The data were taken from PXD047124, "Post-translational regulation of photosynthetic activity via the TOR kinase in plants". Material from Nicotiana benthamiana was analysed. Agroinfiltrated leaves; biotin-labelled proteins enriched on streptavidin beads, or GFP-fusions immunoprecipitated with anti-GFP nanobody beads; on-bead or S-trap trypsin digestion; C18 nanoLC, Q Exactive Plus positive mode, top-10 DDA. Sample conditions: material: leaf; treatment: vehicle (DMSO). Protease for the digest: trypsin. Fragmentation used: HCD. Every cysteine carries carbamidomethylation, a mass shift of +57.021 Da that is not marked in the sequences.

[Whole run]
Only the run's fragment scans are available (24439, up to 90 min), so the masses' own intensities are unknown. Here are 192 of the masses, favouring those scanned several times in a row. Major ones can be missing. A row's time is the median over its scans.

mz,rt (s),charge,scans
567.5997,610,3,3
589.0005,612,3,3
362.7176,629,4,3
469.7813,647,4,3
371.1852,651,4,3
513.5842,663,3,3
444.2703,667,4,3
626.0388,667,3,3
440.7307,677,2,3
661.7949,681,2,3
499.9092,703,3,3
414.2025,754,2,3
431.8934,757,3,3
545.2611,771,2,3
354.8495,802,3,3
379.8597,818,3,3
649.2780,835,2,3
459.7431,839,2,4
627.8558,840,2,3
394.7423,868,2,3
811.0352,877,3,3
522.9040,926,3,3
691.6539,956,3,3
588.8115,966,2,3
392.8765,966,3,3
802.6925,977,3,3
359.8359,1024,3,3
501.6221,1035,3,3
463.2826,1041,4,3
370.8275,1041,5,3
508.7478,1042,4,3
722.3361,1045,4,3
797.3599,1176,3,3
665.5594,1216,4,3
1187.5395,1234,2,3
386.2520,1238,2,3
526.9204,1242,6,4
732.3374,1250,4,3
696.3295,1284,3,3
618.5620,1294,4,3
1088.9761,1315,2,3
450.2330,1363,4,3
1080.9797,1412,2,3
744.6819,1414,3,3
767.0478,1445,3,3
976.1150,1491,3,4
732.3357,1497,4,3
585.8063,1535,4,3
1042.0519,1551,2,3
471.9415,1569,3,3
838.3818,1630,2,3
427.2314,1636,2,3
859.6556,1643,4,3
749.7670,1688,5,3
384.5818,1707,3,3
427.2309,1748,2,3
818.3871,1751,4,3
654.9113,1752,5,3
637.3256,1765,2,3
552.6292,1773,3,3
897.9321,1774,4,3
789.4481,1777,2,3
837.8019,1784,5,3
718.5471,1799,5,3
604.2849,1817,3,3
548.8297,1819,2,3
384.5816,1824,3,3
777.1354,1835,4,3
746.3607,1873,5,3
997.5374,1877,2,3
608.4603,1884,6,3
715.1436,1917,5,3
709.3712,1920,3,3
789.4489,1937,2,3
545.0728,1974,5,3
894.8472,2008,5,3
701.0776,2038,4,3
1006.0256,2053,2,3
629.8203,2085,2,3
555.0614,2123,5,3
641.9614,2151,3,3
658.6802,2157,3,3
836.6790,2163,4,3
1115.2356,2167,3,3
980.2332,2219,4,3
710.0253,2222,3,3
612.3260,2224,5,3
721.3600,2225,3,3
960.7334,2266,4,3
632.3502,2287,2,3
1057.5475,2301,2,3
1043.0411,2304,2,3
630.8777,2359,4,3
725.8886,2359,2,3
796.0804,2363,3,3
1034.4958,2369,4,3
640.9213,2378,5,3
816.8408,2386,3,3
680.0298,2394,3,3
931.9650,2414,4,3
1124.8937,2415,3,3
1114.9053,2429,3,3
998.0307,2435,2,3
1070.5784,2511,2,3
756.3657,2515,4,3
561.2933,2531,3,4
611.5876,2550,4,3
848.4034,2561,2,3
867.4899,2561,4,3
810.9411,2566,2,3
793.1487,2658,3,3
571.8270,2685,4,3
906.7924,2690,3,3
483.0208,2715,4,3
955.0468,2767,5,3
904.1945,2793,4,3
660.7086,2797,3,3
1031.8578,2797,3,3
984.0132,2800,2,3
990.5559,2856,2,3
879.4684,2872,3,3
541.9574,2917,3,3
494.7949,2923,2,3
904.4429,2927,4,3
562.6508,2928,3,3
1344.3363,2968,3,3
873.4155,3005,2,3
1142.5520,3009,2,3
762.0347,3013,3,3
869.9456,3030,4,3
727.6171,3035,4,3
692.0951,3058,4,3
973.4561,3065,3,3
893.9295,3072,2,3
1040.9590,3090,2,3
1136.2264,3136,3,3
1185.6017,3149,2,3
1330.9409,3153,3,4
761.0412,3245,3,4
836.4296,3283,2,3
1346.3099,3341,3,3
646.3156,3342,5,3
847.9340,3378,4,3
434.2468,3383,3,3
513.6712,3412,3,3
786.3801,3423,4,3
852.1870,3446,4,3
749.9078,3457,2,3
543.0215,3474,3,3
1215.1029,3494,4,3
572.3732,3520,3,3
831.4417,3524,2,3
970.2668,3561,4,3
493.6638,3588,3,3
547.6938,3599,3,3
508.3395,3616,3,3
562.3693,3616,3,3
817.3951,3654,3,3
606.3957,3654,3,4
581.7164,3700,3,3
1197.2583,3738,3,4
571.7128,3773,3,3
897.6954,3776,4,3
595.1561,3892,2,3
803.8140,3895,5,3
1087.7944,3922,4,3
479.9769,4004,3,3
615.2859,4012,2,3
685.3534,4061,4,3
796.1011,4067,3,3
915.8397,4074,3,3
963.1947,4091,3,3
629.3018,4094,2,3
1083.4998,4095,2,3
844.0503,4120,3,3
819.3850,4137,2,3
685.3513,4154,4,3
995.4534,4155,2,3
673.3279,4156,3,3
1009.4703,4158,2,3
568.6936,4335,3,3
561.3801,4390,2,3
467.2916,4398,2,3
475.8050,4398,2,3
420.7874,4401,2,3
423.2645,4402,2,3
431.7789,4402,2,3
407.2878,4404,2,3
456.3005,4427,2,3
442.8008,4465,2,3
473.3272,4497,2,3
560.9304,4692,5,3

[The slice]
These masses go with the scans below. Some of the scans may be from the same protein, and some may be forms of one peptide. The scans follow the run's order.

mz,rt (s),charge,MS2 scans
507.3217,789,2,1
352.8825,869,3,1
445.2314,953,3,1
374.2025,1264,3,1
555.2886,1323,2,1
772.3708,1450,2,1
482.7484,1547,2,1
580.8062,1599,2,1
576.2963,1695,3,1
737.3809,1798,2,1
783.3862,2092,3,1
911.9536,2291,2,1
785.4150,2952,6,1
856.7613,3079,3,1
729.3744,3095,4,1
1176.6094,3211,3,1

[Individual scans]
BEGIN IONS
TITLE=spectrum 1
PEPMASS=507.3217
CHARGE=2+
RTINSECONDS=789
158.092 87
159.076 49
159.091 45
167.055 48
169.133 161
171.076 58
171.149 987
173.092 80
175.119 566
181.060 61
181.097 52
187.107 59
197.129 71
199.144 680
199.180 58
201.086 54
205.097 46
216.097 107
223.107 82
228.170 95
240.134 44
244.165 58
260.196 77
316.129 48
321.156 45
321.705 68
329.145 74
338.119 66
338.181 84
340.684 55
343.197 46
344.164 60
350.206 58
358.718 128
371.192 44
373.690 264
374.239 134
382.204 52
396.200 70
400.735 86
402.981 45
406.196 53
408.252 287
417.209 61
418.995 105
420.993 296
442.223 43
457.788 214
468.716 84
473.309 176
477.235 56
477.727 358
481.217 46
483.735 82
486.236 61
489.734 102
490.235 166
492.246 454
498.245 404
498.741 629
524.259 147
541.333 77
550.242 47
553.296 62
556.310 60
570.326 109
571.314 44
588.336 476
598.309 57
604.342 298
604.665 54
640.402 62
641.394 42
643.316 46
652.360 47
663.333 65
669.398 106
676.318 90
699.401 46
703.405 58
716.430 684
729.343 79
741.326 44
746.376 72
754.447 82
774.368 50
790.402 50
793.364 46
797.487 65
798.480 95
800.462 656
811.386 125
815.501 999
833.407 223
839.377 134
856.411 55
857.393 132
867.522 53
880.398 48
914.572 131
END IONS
Rank 1: VVVKDVNLK
Estimated confidence: firm
Source protein: Large ribosomal subunit protein uL24c (RPL24, Q02764, Nicotiana tabacum)
Peak identities: {"171.149": "a2", "199.144": "b2", "260.196": "y2", "329.145": "int(DVN)", "343.197": "int(VKD)", "350.206": "y6-NH3++", "358.718": "y6++", "374.239": "y3", "408.252": "y7++", "457.788": "y8++", "473.309": "y4", "541.333": "b5", "570.326": "y5-H2O", "571.314": "y5-NH3", "588.336": "y5", "640.402": "b6", "699.401": "y6-NH3", "716.430": "y6", "754.447": "b7", "797.487": "y7-H2O", "798.480": "y7-NH3", "815.501": "y7", "867.522": "b8", "914.572": "y8"}

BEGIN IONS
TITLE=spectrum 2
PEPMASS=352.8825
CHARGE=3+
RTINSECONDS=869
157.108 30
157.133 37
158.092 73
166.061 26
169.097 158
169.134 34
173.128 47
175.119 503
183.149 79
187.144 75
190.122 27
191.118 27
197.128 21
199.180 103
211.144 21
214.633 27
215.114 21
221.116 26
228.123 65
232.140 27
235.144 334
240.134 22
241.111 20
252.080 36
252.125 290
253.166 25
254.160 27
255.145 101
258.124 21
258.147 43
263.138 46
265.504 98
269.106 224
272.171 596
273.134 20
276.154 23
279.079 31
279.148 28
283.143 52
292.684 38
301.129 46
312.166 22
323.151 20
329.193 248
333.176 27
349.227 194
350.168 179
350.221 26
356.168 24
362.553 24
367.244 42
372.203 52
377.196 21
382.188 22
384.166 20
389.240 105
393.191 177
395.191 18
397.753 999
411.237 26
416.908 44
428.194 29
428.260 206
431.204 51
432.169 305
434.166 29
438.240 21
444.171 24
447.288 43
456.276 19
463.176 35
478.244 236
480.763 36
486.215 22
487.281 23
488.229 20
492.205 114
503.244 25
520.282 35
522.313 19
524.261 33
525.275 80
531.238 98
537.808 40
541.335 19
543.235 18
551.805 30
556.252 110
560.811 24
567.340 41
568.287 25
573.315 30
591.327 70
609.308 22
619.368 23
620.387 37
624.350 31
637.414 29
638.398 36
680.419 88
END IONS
Rank 1: YVPLRPVGR
Estimated confidence: firm
Source protein: Mitogen-activated protein kinase (LOC104218957, A0A1U7VSF3, Nicotiana sylvestris)
Peak identities: {"157.108": "y1-H2O", "158.092": "y1-NH3", "175.119": "y1", "214.633": "y4++", "215.114": "y2-NH3", "232.140": "y2", "235.144": "a2", "263.138": "b2", "265.504": "y7+++", "292.684": "y5++", "349.227": "y6++", "367.244": "int(PLR)", "389.240": "y7-NH3++", "397.753": "y7++", "411.237": "y4-NH3", "428.260": "y4", "447.288": "y8++", "567.340": "y5-NH3", "620.387": "int(PLRPVG)", "680.419": "y6-NH3"}

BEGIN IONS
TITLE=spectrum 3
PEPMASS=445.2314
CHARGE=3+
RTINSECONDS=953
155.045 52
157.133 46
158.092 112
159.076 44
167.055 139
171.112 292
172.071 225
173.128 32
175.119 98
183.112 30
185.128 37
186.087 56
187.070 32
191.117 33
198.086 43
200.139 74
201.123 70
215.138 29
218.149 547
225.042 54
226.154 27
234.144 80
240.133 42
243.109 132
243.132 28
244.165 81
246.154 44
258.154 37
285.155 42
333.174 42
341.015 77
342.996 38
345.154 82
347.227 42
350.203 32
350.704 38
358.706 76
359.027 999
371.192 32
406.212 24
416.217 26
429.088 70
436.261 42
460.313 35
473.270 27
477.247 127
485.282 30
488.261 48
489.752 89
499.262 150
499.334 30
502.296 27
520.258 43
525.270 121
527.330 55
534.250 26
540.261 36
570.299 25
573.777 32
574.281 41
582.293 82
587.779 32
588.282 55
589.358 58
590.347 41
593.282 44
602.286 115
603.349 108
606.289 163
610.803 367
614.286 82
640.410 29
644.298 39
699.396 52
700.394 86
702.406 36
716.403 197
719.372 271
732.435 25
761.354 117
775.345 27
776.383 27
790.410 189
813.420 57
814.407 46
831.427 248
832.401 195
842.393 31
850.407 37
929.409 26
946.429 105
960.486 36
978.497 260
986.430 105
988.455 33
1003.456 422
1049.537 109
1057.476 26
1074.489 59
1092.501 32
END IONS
Rank 1: IGNAFDNRIDAK
Estimated confidence: good
Source protein: Mitogen-activated protein kinase (LOC104218957, A0A1U7VSF3, Nicotiana sylvestris)
Peak identities: {"171.112": "b2", "200.139": "y2-H2O", "201.123": "y2-NH3", "218.149": "y2", "243.109": "int(GNA)", "285.155": "b3", "333.174": "y3", "358.706": "y6++", "416.217": "y7++", "489.752": "y8++", "499.262": "int(DNRI)", "525.270": "y9++", "573.777": "y10-NH3++", "574.281": "y10-NH3++ iso1", "582.293": "y10++", "602.286": "y11-NH3++", "610.803": "y11++", "716.403": "y6", "813.420": "y7-H2O", "814.407": "y7-NH3", "831.427": "y7", "960.486": "y8-H2O", "978.497": "y8", "1049.537": "y9"}

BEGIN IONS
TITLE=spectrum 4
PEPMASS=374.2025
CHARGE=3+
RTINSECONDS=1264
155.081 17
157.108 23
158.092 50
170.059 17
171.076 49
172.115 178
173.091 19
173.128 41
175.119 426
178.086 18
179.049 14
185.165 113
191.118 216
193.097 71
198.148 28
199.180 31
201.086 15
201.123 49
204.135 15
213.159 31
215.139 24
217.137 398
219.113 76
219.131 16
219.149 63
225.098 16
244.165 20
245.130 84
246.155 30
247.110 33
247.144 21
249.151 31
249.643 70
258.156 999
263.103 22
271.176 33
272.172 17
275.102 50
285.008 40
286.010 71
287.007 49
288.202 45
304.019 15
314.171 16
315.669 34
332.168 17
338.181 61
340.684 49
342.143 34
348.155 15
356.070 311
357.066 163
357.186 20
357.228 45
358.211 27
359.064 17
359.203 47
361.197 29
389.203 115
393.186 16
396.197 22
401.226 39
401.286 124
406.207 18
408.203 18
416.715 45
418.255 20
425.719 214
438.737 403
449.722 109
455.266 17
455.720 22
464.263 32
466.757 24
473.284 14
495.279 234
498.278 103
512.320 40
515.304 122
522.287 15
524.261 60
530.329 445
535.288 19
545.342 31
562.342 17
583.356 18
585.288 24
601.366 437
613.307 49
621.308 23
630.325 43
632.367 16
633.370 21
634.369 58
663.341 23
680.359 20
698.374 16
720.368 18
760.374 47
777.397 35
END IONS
Rank 1: MLVFDPSRR
Estimated confidence: firm
Source protein: Mitogen-activated protein kinase (LOC104218957, A0A1U7VSF3, Nicotiana sylvestris)
Peak identities: {"157.108": "y1-H2O", "158.092": "y1-NH3", "175.119": "y1", "185.165": "int(LV-CO)", "213.159": "int(LV)", "217.137": "a2", "219.149": "int(VF-CO)", "245.130": "b2", "247.144": "int(VF)", "249.151": "y4-H2O++", "249.643": "y4-NH3++", "258.156": "y4++", "263.103": "int(FD)", "315.669": "y5++", "389.203": "y6++", "401.226": "y3-NH3", "418.255": "y3", "438.737": "y7++", "495.279": "y8++", "498.278": "y4-NH3", "515.304": "y4", "613.307": "y5-NH3", "630.325": "y5", "760.374": "y6-NH3", "777.397": "y6"}

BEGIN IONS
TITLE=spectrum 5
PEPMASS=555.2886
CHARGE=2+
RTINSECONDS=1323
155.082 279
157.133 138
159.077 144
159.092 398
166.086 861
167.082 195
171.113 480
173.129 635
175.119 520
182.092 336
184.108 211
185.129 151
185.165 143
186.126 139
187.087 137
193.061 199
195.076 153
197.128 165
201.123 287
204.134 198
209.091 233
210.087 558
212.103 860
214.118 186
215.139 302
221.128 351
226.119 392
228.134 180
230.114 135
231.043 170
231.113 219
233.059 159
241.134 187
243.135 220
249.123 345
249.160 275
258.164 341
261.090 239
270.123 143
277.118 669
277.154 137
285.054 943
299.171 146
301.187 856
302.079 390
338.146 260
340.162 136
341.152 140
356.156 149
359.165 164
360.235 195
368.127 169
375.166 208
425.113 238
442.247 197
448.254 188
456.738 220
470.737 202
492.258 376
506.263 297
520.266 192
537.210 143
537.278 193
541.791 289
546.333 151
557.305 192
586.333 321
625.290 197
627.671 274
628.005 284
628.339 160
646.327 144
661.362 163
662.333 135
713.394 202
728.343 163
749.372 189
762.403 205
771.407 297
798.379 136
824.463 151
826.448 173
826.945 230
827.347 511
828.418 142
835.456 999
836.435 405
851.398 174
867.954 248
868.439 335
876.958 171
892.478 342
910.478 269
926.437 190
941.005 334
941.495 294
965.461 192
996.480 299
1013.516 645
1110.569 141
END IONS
Rank 1: LGAEQYFPGK
Estimated confidence: tentative
Source protein: Late blight resistance protein homolog R1A-3 (LOC104225866, A0A1U7WBN7, Nicotiana sylvestris), if the peptide is right
Peak identities: {"171.113": "b2", "204.134": "y2", "301.187": "y3", "448.254": "y4", "851.398": "y7-NH3", "996.480": "y9"}

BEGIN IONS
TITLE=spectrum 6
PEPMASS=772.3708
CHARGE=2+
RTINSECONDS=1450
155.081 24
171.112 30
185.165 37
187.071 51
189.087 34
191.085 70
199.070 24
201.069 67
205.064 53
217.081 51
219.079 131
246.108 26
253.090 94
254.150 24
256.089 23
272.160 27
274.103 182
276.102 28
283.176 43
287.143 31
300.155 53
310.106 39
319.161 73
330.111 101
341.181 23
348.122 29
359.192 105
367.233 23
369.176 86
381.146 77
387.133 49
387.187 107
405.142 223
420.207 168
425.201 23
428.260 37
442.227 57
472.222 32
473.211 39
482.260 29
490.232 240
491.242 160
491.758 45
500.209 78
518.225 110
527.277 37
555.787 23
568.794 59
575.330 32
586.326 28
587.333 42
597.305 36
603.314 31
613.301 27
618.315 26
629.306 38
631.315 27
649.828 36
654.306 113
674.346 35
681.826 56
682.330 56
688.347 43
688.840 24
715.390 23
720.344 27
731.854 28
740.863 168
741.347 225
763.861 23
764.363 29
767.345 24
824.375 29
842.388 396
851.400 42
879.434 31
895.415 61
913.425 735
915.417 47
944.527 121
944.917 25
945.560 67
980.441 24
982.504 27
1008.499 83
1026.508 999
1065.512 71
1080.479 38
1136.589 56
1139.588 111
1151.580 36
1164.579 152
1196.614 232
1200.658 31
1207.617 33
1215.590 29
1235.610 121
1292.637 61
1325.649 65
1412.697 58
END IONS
Rank 1: unassigned

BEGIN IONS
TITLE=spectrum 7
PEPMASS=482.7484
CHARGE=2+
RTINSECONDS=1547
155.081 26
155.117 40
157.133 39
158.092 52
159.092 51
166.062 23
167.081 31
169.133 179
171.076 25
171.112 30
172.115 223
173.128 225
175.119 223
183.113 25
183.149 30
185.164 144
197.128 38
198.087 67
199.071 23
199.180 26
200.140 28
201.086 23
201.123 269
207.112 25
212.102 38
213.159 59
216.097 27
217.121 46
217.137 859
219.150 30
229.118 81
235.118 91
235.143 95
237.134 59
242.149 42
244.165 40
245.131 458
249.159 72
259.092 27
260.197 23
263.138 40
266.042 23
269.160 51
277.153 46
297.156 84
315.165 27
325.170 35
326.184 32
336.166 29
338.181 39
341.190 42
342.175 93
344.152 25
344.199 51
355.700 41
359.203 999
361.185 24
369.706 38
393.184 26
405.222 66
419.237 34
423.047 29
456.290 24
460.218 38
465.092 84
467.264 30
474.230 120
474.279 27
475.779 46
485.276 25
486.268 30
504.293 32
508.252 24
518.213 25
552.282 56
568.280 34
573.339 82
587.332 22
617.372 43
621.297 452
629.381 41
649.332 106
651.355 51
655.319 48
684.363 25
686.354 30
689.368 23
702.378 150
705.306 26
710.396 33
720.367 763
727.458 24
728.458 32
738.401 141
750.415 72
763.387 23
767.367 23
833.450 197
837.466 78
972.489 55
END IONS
Compared with scan 4, the neutral mass is about 156.10 Da lighter. The peaks in common include scan 4's b2 and y1. Shifted by that mass: scan 4's y4 to 359.203 (y3 here), y5 to 474.230 (y4 here), y6 to 621.297 (y5 here).
Rank 1: MLVFDPSR
Estimated confidence: firm
Source protein: Mitogen-activated protein kinase (LOC104218957, A0A1U7VSF3, Nicotiana sylvestris)
Peak identities: {"158.092": "y1-NH3", "175.119": "y1", "185.164": "int(LV-CO)", "213.159": "int(LV)", "217.137": "a2", "245.131": "b2", "341.190": "y3-H2O", "342.175": "y3-NH3", "344.199": "b3", "359.203": "y3", "474.230": "y4", "621.297": "y5", "720.367": "y6", "833.450": "y7"}

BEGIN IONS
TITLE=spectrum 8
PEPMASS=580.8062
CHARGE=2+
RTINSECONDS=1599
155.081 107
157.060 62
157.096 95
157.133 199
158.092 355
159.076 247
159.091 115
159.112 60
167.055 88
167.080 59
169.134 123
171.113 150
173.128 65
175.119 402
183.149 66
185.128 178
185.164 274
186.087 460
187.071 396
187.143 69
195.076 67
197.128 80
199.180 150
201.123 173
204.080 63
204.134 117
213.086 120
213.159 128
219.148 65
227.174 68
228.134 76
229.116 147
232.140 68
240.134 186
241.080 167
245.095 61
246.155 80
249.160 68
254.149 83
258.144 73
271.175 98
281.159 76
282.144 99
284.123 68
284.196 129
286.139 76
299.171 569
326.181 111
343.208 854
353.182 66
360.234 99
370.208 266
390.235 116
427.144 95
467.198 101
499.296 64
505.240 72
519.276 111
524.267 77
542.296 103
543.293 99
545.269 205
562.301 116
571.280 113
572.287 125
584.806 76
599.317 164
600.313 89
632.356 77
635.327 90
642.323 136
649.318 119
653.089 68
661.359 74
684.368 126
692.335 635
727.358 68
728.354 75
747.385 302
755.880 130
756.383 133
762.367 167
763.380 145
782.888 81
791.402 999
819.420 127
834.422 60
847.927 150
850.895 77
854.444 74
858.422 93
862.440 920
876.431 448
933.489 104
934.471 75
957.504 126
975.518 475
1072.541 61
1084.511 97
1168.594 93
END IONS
Rank 1: NALAVFSDPAR
Estimated confidence: firm
Source protein: NF-X1-type zinc finger protein NFXL1 (LOC104218655, A0A1U7VYN9, Nicotiana sylvestris)
Peak identities: {"157.133": "int(AL-CO)", "158.092": "a2", "171.113": "int(AV)", "175.119": "y1", "185.128": "int(AL)", "186.087": "b2", "213.086": "int(DP)", "246.155": "y2", "271.175": "a3", "281.159": "b3-H2O", "282.144": "b3-NH3", "284.123": "int(DPA)", "284.196": "int(LAV)", "299.171": "b3", "326.181": "y3-NH3", "343.208": "y3", "353.182": "b4-NH3", "370.208": "b4", "545.269": "y5", "572.287": "precursor-NH3++", "599.317": "b6-NH3", "692.335": "y6", "791.402": "y7", "862.440": "y8", "975.518": "y9"}

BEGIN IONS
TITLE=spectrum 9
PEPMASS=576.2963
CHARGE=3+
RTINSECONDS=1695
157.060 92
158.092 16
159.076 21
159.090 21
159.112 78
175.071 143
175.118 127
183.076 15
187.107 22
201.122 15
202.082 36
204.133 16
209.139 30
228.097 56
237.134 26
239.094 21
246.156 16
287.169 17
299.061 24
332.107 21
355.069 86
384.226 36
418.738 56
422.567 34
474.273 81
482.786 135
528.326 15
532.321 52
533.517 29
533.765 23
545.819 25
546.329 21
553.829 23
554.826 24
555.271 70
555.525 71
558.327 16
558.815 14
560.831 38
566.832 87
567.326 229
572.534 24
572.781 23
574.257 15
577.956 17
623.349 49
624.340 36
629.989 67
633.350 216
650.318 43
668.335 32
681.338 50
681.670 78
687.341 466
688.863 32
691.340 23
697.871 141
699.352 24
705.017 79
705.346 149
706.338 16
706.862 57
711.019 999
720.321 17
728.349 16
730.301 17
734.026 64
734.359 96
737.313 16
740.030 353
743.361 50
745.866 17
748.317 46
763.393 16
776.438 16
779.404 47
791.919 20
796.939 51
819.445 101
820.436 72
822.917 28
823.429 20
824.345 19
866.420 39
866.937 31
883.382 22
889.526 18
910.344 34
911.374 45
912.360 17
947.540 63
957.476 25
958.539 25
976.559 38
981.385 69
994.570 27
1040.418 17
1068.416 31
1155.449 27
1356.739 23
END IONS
Rank 1: SGGLLDVQHDMDALKK
Estimated confidence: tentative
Source protein: threonine synthase (LOC104233411, A0A1U7X2P5, Nicotiana sylvestris), if the peptide is right
Peak identities: {"202.082": "b3", "624.340": "b7-H2O", "650.318": "y11++", "697.871": "y12-H2O++", "706.862": "y12++", "763.393": "y13++", "791.919": "y14++", "820.436": "y7", "957.476": "y8"}

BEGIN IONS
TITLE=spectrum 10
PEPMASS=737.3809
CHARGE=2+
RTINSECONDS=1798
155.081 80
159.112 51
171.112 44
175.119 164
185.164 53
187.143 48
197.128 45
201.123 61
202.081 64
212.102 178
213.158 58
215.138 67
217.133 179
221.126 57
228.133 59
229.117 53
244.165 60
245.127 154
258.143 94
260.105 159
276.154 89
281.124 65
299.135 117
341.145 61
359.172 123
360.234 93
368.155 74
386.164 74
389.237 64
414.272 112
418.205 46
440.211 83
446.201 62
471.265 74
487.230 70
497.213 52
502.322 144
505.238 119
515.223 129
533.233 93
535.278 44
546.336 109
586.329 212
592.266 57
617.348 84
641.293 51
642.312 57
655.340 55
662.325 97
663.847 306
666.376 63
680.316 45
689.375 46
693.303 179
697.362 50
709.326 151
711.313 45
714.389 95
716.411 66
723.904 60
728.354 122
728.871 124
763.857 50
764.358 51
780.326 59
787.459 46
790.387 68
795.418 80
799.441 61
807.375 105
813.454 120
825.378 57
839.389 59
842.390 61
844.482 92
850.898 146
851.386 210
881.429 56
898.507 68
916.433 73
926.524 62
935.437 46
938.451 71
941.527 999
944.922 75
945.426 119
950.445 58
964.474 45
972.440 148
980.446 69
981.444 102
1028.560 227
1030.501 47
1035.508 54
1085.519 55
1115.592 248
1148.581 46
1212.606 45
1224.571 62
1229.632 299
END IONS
Rank 1: FPNSSPGAVDLLEK
Estimated confidence: firm
Source protein: Mitogen-activated protein kinase (LOC104218957, A0A1U7VSF3, Nicotiana sylvestris)
Peak identities: {"155.081": "int(PG)", "171.112": "int(AV)", "201.123": "int(DL-CO)", "202.081": "int(NS)", "212.102": "int(PN)", "217.133": "a2", "228.133": "int(GAV)", "229.117": "int(DL)", "245.127": "b2", "258.143": "y2-H2O", "276.154": "y2", "281.124": "int(PNS-H2O)", "299.135": "int(PNS)", "359.172": "b3", "386.164": "int(PNSS)", "389.237": "y3", "418.205": "a4", "440.211": "int(PGAVD)", "446.201": "b4", "471.265": "y9++", "502.322": "y4", "505.238": "a5", "515.223": "b5-H2O", "533.233": "b5", "617.348": "y5", "655.340": "y13-NH3++", "663.847": "y13++", "716.411": "y6", "728.871": "precursor-NH3++", "787.459": "y7", "844.482": "y8", "941.527": "y9", "972.440": "b10", "1028.560": "y10", "1085.519": "b11", "1115.592": "y11", "1212.606": "y12-NH3", "1229.632": "y12"}

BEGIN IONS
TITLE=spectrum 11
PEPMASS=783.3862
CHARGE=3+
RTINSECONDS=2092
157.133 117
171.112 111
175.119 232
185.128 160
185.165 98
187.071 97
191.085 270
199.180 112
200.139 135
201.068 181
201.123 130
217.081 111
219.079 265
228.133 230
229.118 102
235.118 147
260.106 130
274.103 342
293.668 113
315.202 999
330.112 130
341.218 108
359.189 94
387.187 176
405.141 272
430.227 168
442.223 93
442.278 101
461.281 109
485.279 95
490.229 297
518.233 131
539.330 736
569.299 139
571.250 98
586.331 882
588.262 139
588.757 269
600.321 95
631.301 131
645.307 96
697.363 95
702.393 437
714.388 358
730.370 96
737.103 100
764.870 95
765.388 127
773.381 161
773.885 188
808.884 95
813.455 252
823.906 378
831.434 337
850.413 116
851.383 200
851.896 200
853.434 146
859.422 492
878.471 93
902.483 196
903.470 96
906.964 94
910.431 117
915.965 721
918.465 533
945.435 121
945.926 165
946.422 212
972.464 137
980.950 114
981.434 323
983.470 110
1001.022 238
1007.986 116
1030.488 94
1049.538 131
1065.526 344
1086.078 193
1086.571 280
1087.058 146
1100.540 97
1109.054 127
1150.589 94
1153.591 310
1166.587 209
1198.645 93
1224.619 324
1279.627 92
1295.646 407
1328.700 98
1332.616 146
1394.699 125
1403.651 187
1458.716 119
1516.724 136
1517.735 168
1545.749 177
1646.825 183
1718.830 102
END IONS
Rank 1: MSEGIIATSYSAGDKFFIDPAK
Estimated confidence: firm
Source protein: H/ACA ribonucleoprotein complex subunit (LOC107762965, A0A1S3XAL0, Nicotiana tabacum)
Peak identities: {"191.085": "a2", "200.139": "y2-H2O", "201.068": "b2-H2O", "201.123": "y2-NH3", "219.079": "b2", "274.103": "int(SEG)", "315.202": "y3", "330.112": "b3-H2O", "387.187": "int(SEGI)", "405.141": "b4", "430.227": "y4", "490.229": "a5", "518.233": "b5", "569.299": "y10++", "631.301": "b6", "764.870": "y14-NH3++", "773.381": "y14++", "773.885": "y14++ iso1", "823.906": "y15++", "850.413": "y16-H2O++", "859.422": "y16++", "906.964": "y17-H2O++", "915.965": "y17++", "1001.022": "y19++", "1065.526": "y20++", "1100.540": "y21-NH3++", "1109.054": "y21++", "1295.646": "y12", "1458.716": "y13", "1545.749": "y14", "1646.825": "y15"}

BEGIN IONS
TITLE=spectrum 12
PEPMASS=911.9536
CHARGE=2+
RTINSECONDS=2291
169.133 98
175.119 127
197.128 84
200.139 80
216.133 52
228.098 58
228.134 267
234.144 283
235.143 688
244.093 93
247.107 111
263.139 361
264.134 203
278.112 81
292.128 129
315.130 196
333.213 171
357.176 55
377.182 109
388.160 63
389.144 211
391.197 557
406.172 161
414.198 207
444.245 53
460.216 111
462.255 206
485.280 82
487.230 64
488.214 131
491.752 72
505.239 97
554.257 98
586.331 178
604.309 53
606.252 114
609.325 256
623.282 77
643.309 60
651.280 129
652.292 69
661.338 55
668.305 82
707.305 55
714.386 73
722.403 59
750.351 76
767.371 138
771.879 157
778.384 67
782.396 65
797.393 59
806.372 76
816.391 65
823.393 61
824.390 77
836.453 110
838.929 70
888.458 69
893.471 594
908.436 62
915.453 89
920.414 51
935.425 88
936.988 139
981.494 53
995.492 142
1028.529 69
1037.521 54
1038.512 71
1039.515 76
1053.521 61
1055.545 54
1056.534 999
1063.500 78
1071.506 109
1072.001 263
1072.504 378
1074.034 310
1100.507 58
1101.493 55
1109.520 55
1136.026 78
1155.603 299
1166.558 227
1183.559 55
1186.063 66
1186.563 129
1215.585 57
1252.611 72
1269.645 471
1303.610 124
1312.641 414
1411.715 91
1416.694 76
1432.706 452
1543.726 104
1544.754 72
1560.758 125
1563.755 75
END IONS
Rank 1: YVQYNVYGNLFEVSK
Estimated confidence: firm
Source protein: Mitogen-activated protein kinase (LOC104218957, A0A1U7VSF3, Nicotiana sylvestris)
Peak identities: {"200.139": "int(VQ-CO)", "216.133": "y2-H2O", "228.134": "int(VQ)", "234.144": "y2", "235.143": "a2", "263.139": "b2", "264.134": "int(QY-CO)", "278.112": "int(YN)", "292.128": "int(QY)", "333.213": "y3", "377.182": "int(YNV)", "391.197": "b3", "406.172": "int(QYN)", "444.245": "y4-H2O", "462.255": "y4", "505.239": "int(VQYN)", "554.257": "b4", "609.325": "y5", "651.280": "b5-NH3", "668.305": "b5", "722.403": "y6", "750.351": "b6-NH3", "767.371": "b6", "771.879": "y13-H2O++", "836.453": "y7", "893.471": "y8", "1039.515": "y9-NH3", "1056.534": "y9", "1101.493": "b9", "1155.603": "y10", "1252.611": "y11-NH3", "1269.645": "y11", "1432.706": "y12", "1543.726": "y13-NH3", "1560.758": "y13"}

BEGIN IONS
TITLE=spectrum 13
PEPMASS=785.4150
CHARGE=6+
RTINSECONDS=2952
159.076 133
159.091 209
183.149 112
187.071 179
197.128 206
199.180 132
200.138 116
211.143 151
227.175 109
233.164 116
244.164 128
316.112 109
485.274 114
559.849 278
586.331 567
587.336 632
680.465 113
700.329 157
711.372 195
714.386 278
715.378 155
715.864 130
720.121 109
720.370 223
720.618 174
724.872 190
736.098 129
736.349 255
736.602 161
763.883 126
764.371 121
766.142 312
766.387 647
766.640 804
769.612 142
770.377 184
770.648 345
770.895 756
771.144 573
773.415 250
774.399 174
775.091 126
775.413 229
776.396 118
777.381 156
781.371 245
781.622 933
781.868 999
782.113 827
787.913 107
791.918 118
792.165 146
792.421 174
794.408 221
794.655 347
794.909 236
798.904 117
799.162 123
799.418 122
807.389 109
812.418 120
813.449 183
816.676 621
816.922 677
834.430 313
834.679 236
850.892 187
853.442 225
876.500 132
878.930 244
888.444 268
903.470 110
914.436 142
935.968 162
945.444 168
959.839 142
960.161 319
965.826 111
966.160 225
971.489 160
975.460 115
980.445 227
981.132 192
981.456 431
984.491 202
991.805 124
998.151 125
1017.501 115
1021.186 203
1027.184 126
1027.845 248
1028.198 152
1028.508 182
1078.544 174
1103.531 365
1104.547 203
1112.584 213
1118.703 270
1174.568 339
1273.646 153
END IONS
Rank 1: unknown

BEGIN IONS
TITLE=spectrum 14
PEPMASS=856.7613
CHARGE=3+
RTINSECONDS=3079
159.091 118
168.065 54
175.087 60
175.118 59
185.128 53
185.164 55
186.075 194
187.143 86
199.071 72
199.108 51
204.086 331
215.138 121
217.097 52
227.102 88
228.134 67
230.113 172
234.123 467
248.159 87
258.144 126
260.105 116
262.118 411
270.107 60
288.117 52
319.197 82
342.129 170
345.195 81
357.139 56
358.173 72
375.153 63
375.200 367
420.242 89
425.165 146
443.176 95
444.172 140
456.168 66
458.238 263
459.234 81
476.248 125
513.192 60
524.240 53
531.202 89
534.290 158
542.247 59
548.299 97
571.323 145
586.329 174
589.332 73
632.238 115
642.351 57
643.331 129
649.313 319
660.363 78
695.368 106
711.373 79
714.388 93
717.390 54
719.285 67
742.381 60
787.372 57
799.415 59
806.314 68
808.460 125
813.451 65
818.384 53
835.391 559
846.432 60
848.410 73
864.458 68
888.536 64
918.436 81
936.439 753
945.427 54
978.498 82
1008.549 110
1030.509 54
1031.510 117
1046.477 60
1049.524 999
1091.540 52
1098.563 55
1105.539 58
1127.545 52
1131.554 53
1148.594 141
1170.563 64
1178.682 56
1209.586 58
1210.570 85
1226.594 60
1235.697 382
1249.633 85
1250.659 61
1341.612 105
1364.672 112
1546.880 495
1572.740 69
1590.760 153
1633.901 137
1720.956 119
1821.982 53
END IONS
Rank 1: NFITLAGFNPEDTVLTWDNTATK
Estimated confidence: firm
Source protein: Pectinesterase (LOC107819106, A0A1S4CI50, Nicotiana tabacum)
Peak identities: {"159.091": "imm W", "185.128": "int(LA)", "187.143": "int(IT-CO)", "199.108": "int(PE-CO)", "215.138": "int(IT)", "227.102": "int(PE)", "234.123": "a2", "248.159": "y2", "262.118": "b2", "319.197": "y3", "342.129": "int(PED)", "358.173": "b3-NH3", "375.200": "b3", "420.242": "y4", "443.176": "int(PEDT)", "456.168": "int(NPED)", "458.238": "b4-H2O", "476.248": "b4", "534.290": "y5", "542.247": "int(PEDTV)", "571.323": "b5-H2O", "589.332": "b5", "642.351": "b6-H2O", "649.313": "y6", "660.363": "b6", "717.390": "b7", "787.372": "y14-NH3++", "835.391": "y7", "864.458": "b8", "918.436": "y8-H2O", "936.439": "y8", "978.498": "b9", "1031.510": "y9-H2O", "1049.524": "y9", "1131.554": "y10-NH3", "1148.594": "y10", "1249.633": "y11", "1364.672": "y12", "1572.740": "y14-H2O", "1590.760": "y14"}

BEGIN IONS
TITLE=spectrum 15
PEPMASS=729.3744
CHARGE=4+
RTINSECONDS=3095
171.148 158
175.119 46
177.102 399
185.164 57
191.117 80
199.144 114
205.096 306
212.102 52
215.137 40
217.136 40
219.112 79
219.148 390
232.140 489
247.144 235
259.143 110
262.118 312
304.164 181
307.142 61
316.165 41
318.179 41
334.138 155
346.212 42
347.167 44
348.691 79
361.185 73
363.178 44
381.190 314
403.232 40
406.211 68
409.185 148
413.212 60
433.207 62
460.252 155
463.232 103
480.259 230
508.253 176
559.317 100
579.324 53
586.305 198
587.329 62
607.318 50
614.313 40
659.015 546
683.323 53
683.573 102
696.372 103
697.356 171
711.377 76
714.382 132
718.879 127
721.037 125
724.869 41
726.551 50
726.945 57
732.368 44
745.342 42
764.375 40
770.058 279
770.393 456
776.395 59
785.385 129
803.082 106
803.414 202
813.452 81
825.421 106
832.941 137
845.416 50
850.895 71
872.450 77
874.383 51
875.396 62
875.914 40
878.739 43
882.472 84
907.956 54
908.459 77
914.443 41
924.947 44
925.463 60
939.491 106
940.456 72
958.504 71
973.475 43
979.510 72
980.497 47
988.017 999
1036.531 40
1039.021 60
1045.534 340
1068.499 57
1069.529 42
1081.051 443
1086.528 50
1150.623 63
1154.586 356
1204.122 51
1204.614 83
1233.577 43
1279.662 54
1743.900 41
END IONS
Rank 1: GFGFVVFADPNVLDRVLQDEHVIDGR
Estimated confidence: firm
Source protein: Heterogeneous nuclear ribonucleoprotein 1-like (LOC104215605, A0A1U7VBL5, Nicotiana sylvestris)
Peak identities: {"171.148": "int(VV-CO)", "175.119": "y1", "177.102": "a2", "191.117": "int(FA-CO)", "199.144": "int(VV)", "205.096": "b2", "212.102": "int(PN)", "219.112": "int(FA)", "219.148": "int(FV-CO)", "232.140": "y2", "247.144": "int(FV)", "262.118": "b3", "304.164": "int(GFV)", "318.179": "int(VFA)", "334.138": "int(FAD)", "346.212": "int(FVV)", "347.167": "y3", "348.691": "y6++", "381.190": "a4", "403.232": "int(GFVV)", "409.185": "b4", "413.212": "y7++", "433.207": "int(VFAD)", "460.252": "y4", "480.259": "a5", "508.253": "b5", "559.317": "y5", "579.324": "a6", "607.318": "b6", "659.015": "y17+++", "696.372": "y6", "697.356": "y18+++", "718.879": "y12++", "721.037": "y19+++", "724.869": "precursor-H2O++++", "770.058": "y20+++", "770.393": "y20+++ iso1", "776.395": "y13++", "803.082": "y21+++", "803.414": "y21+++ iso1", "825.421": "b8", "832.941": "y14++", "882.472": "y15++", "939.491": "y16++", "940.456": "b9", "979.510": "b18-NH3++", "988.017": "b18++", "1036.531": "b19-H2O++", "1045.534": "b19++", "1068.499": "y9", "1081.051": "y19++", "1154.586": "y20++", "1204.122": "y21++", "1204.614": "y21++ iso1", "1233.577": "b12-NH3"}

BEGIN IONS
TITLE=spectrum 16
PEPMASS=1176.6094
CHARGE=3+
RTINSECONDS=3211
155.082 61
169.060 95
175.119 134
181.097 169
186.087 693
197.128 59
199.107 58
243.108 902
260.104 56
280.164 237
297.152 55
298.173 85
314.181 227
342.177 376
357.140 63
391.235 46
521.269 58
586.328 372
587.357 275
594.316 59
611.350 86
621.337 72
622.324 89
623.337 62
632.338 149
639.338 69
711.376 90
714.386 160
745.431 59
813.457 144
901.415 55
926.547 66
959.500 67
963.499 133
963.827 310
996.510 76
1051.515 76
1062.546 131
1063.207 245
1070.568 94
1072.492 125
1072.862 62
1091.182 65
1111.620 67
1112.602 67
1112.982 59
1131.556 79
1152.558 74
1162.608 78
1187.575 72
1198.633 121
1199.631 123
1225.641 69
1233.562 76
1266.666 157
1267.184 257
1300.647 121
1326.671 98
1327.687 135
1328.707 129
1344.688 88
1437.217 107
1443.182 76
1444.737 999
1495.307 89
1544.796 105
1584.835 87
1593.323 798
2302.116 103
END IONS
Rank 1: NAGVPTVPGSDGLLQSTEEGVRLAEEIGYPVMIK as its M+1 isotope
Estimated confidence: tentative
Source protein: Biotin carboxylase (LOC104211567, A0A1U7VAS9, Nicotiana sylvestris), if the peptide is right
Peak identities: {"155.082": "int(PG)", "169.060": "b2-NH3", "181.097": "int(PT-H2O)", "186.087": "b2", "197.128": "int(VP)", "199.107": "int(PT)", "243.108": "b3", "280.164": "int(VPT-H2O)", "298.173": "int(VPT)", "314.181": "a4", "342.177": "b4", "357.140": "int(PGSD)", "391.235": "y3", "587.357": "y5", "621.337": "b7-H2O", "622.324": "b7-NH3", "1266.666": "y23++", "1444.737": "y27++", "1544.796": "y29++", "1593.323": "y30++"}

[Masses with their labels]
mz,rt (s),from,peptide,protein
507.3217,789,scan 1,VVVKDVNLK,RPL24
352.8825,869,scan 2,YVPLRPVGR,Mitogen-activated protein kinase (A0A1U7VSF3)
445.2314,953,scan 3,IGNAFDNRIDAK,Mitogen-activated protein kinase (A0A1U7VSF3)
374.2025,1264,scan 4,MLVFDPSRR,Mitogen-activated protein kinase (A0A1U7VSF3)
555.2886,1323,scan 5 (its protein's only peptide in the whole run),LGAEQYFPGK (only a guess),"Late blight resistance protein homolog R1A-3 (A0A1U7WBN7), if the peptide is right (rests on one peptide)"
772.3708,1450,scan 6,unlabelled,-
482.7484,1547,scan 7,MLVFDPSR,Mitogen-activated protein kinase (A0A1U7VSF3)
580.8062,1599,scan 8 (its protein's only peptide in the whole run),NALAVFSDPAR,NF-X1-type zinc finger protein NFXL1 (A0A1U7VYN9) (rests on one peptide)
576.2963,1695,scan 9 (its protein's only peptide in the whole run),SGGLLDVQHDMDALKK (uncertain),"threonine synthase (A0A1U7X2P5), if the peptide is right (rests on one peptide)"
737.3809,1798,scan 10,FPNSSPGAVDLLEK,Mitogen-activated protein kinase (A0A1U7VSF3)
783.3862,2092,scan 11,MSEGIIATSYSAGDKFFIDPAK,H/ACA ribonucleoprotein complex subunit (A0A1S3XAL0)
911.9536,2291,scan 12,YVQYNVYGNLFEVSK,Mitogen-activated protein kinase (A0A1U7VSF3)
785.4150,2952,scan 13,unlabelled,-
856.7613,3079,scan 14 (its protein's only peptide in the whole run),NFITLAGFNPEDTVLTWDNTATK,Pectinesterase (A0A1S4CI50) (rests on one peptide)
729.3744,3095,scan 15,GFGFVVFADPNVLDRVLQDEHVIDGR,Heterogeneous nuclear ribonucleoprotein 1-like (A0A1U7VBL5)
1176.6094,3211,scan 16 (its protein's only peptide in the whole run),NAGVPTVPGSDGLLQSTEEGVRLAEEIGYPVMIK as its M+1 isotope (uncertain),"Biotin carboxylase (A0A1U7VAS9), if the peptide is right (rests on one peptide)"

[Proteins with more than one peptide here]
- Scans 2, 3, 4, 7, 10 and 12: 6 peptides of Mitogen-activated protein kinase (LOC104218957, A0A1U7VSF3, Nicotiana sylvestris). These scans cover residues 24-38, 40-48, 71-82 and 292-314 of its 373 residues.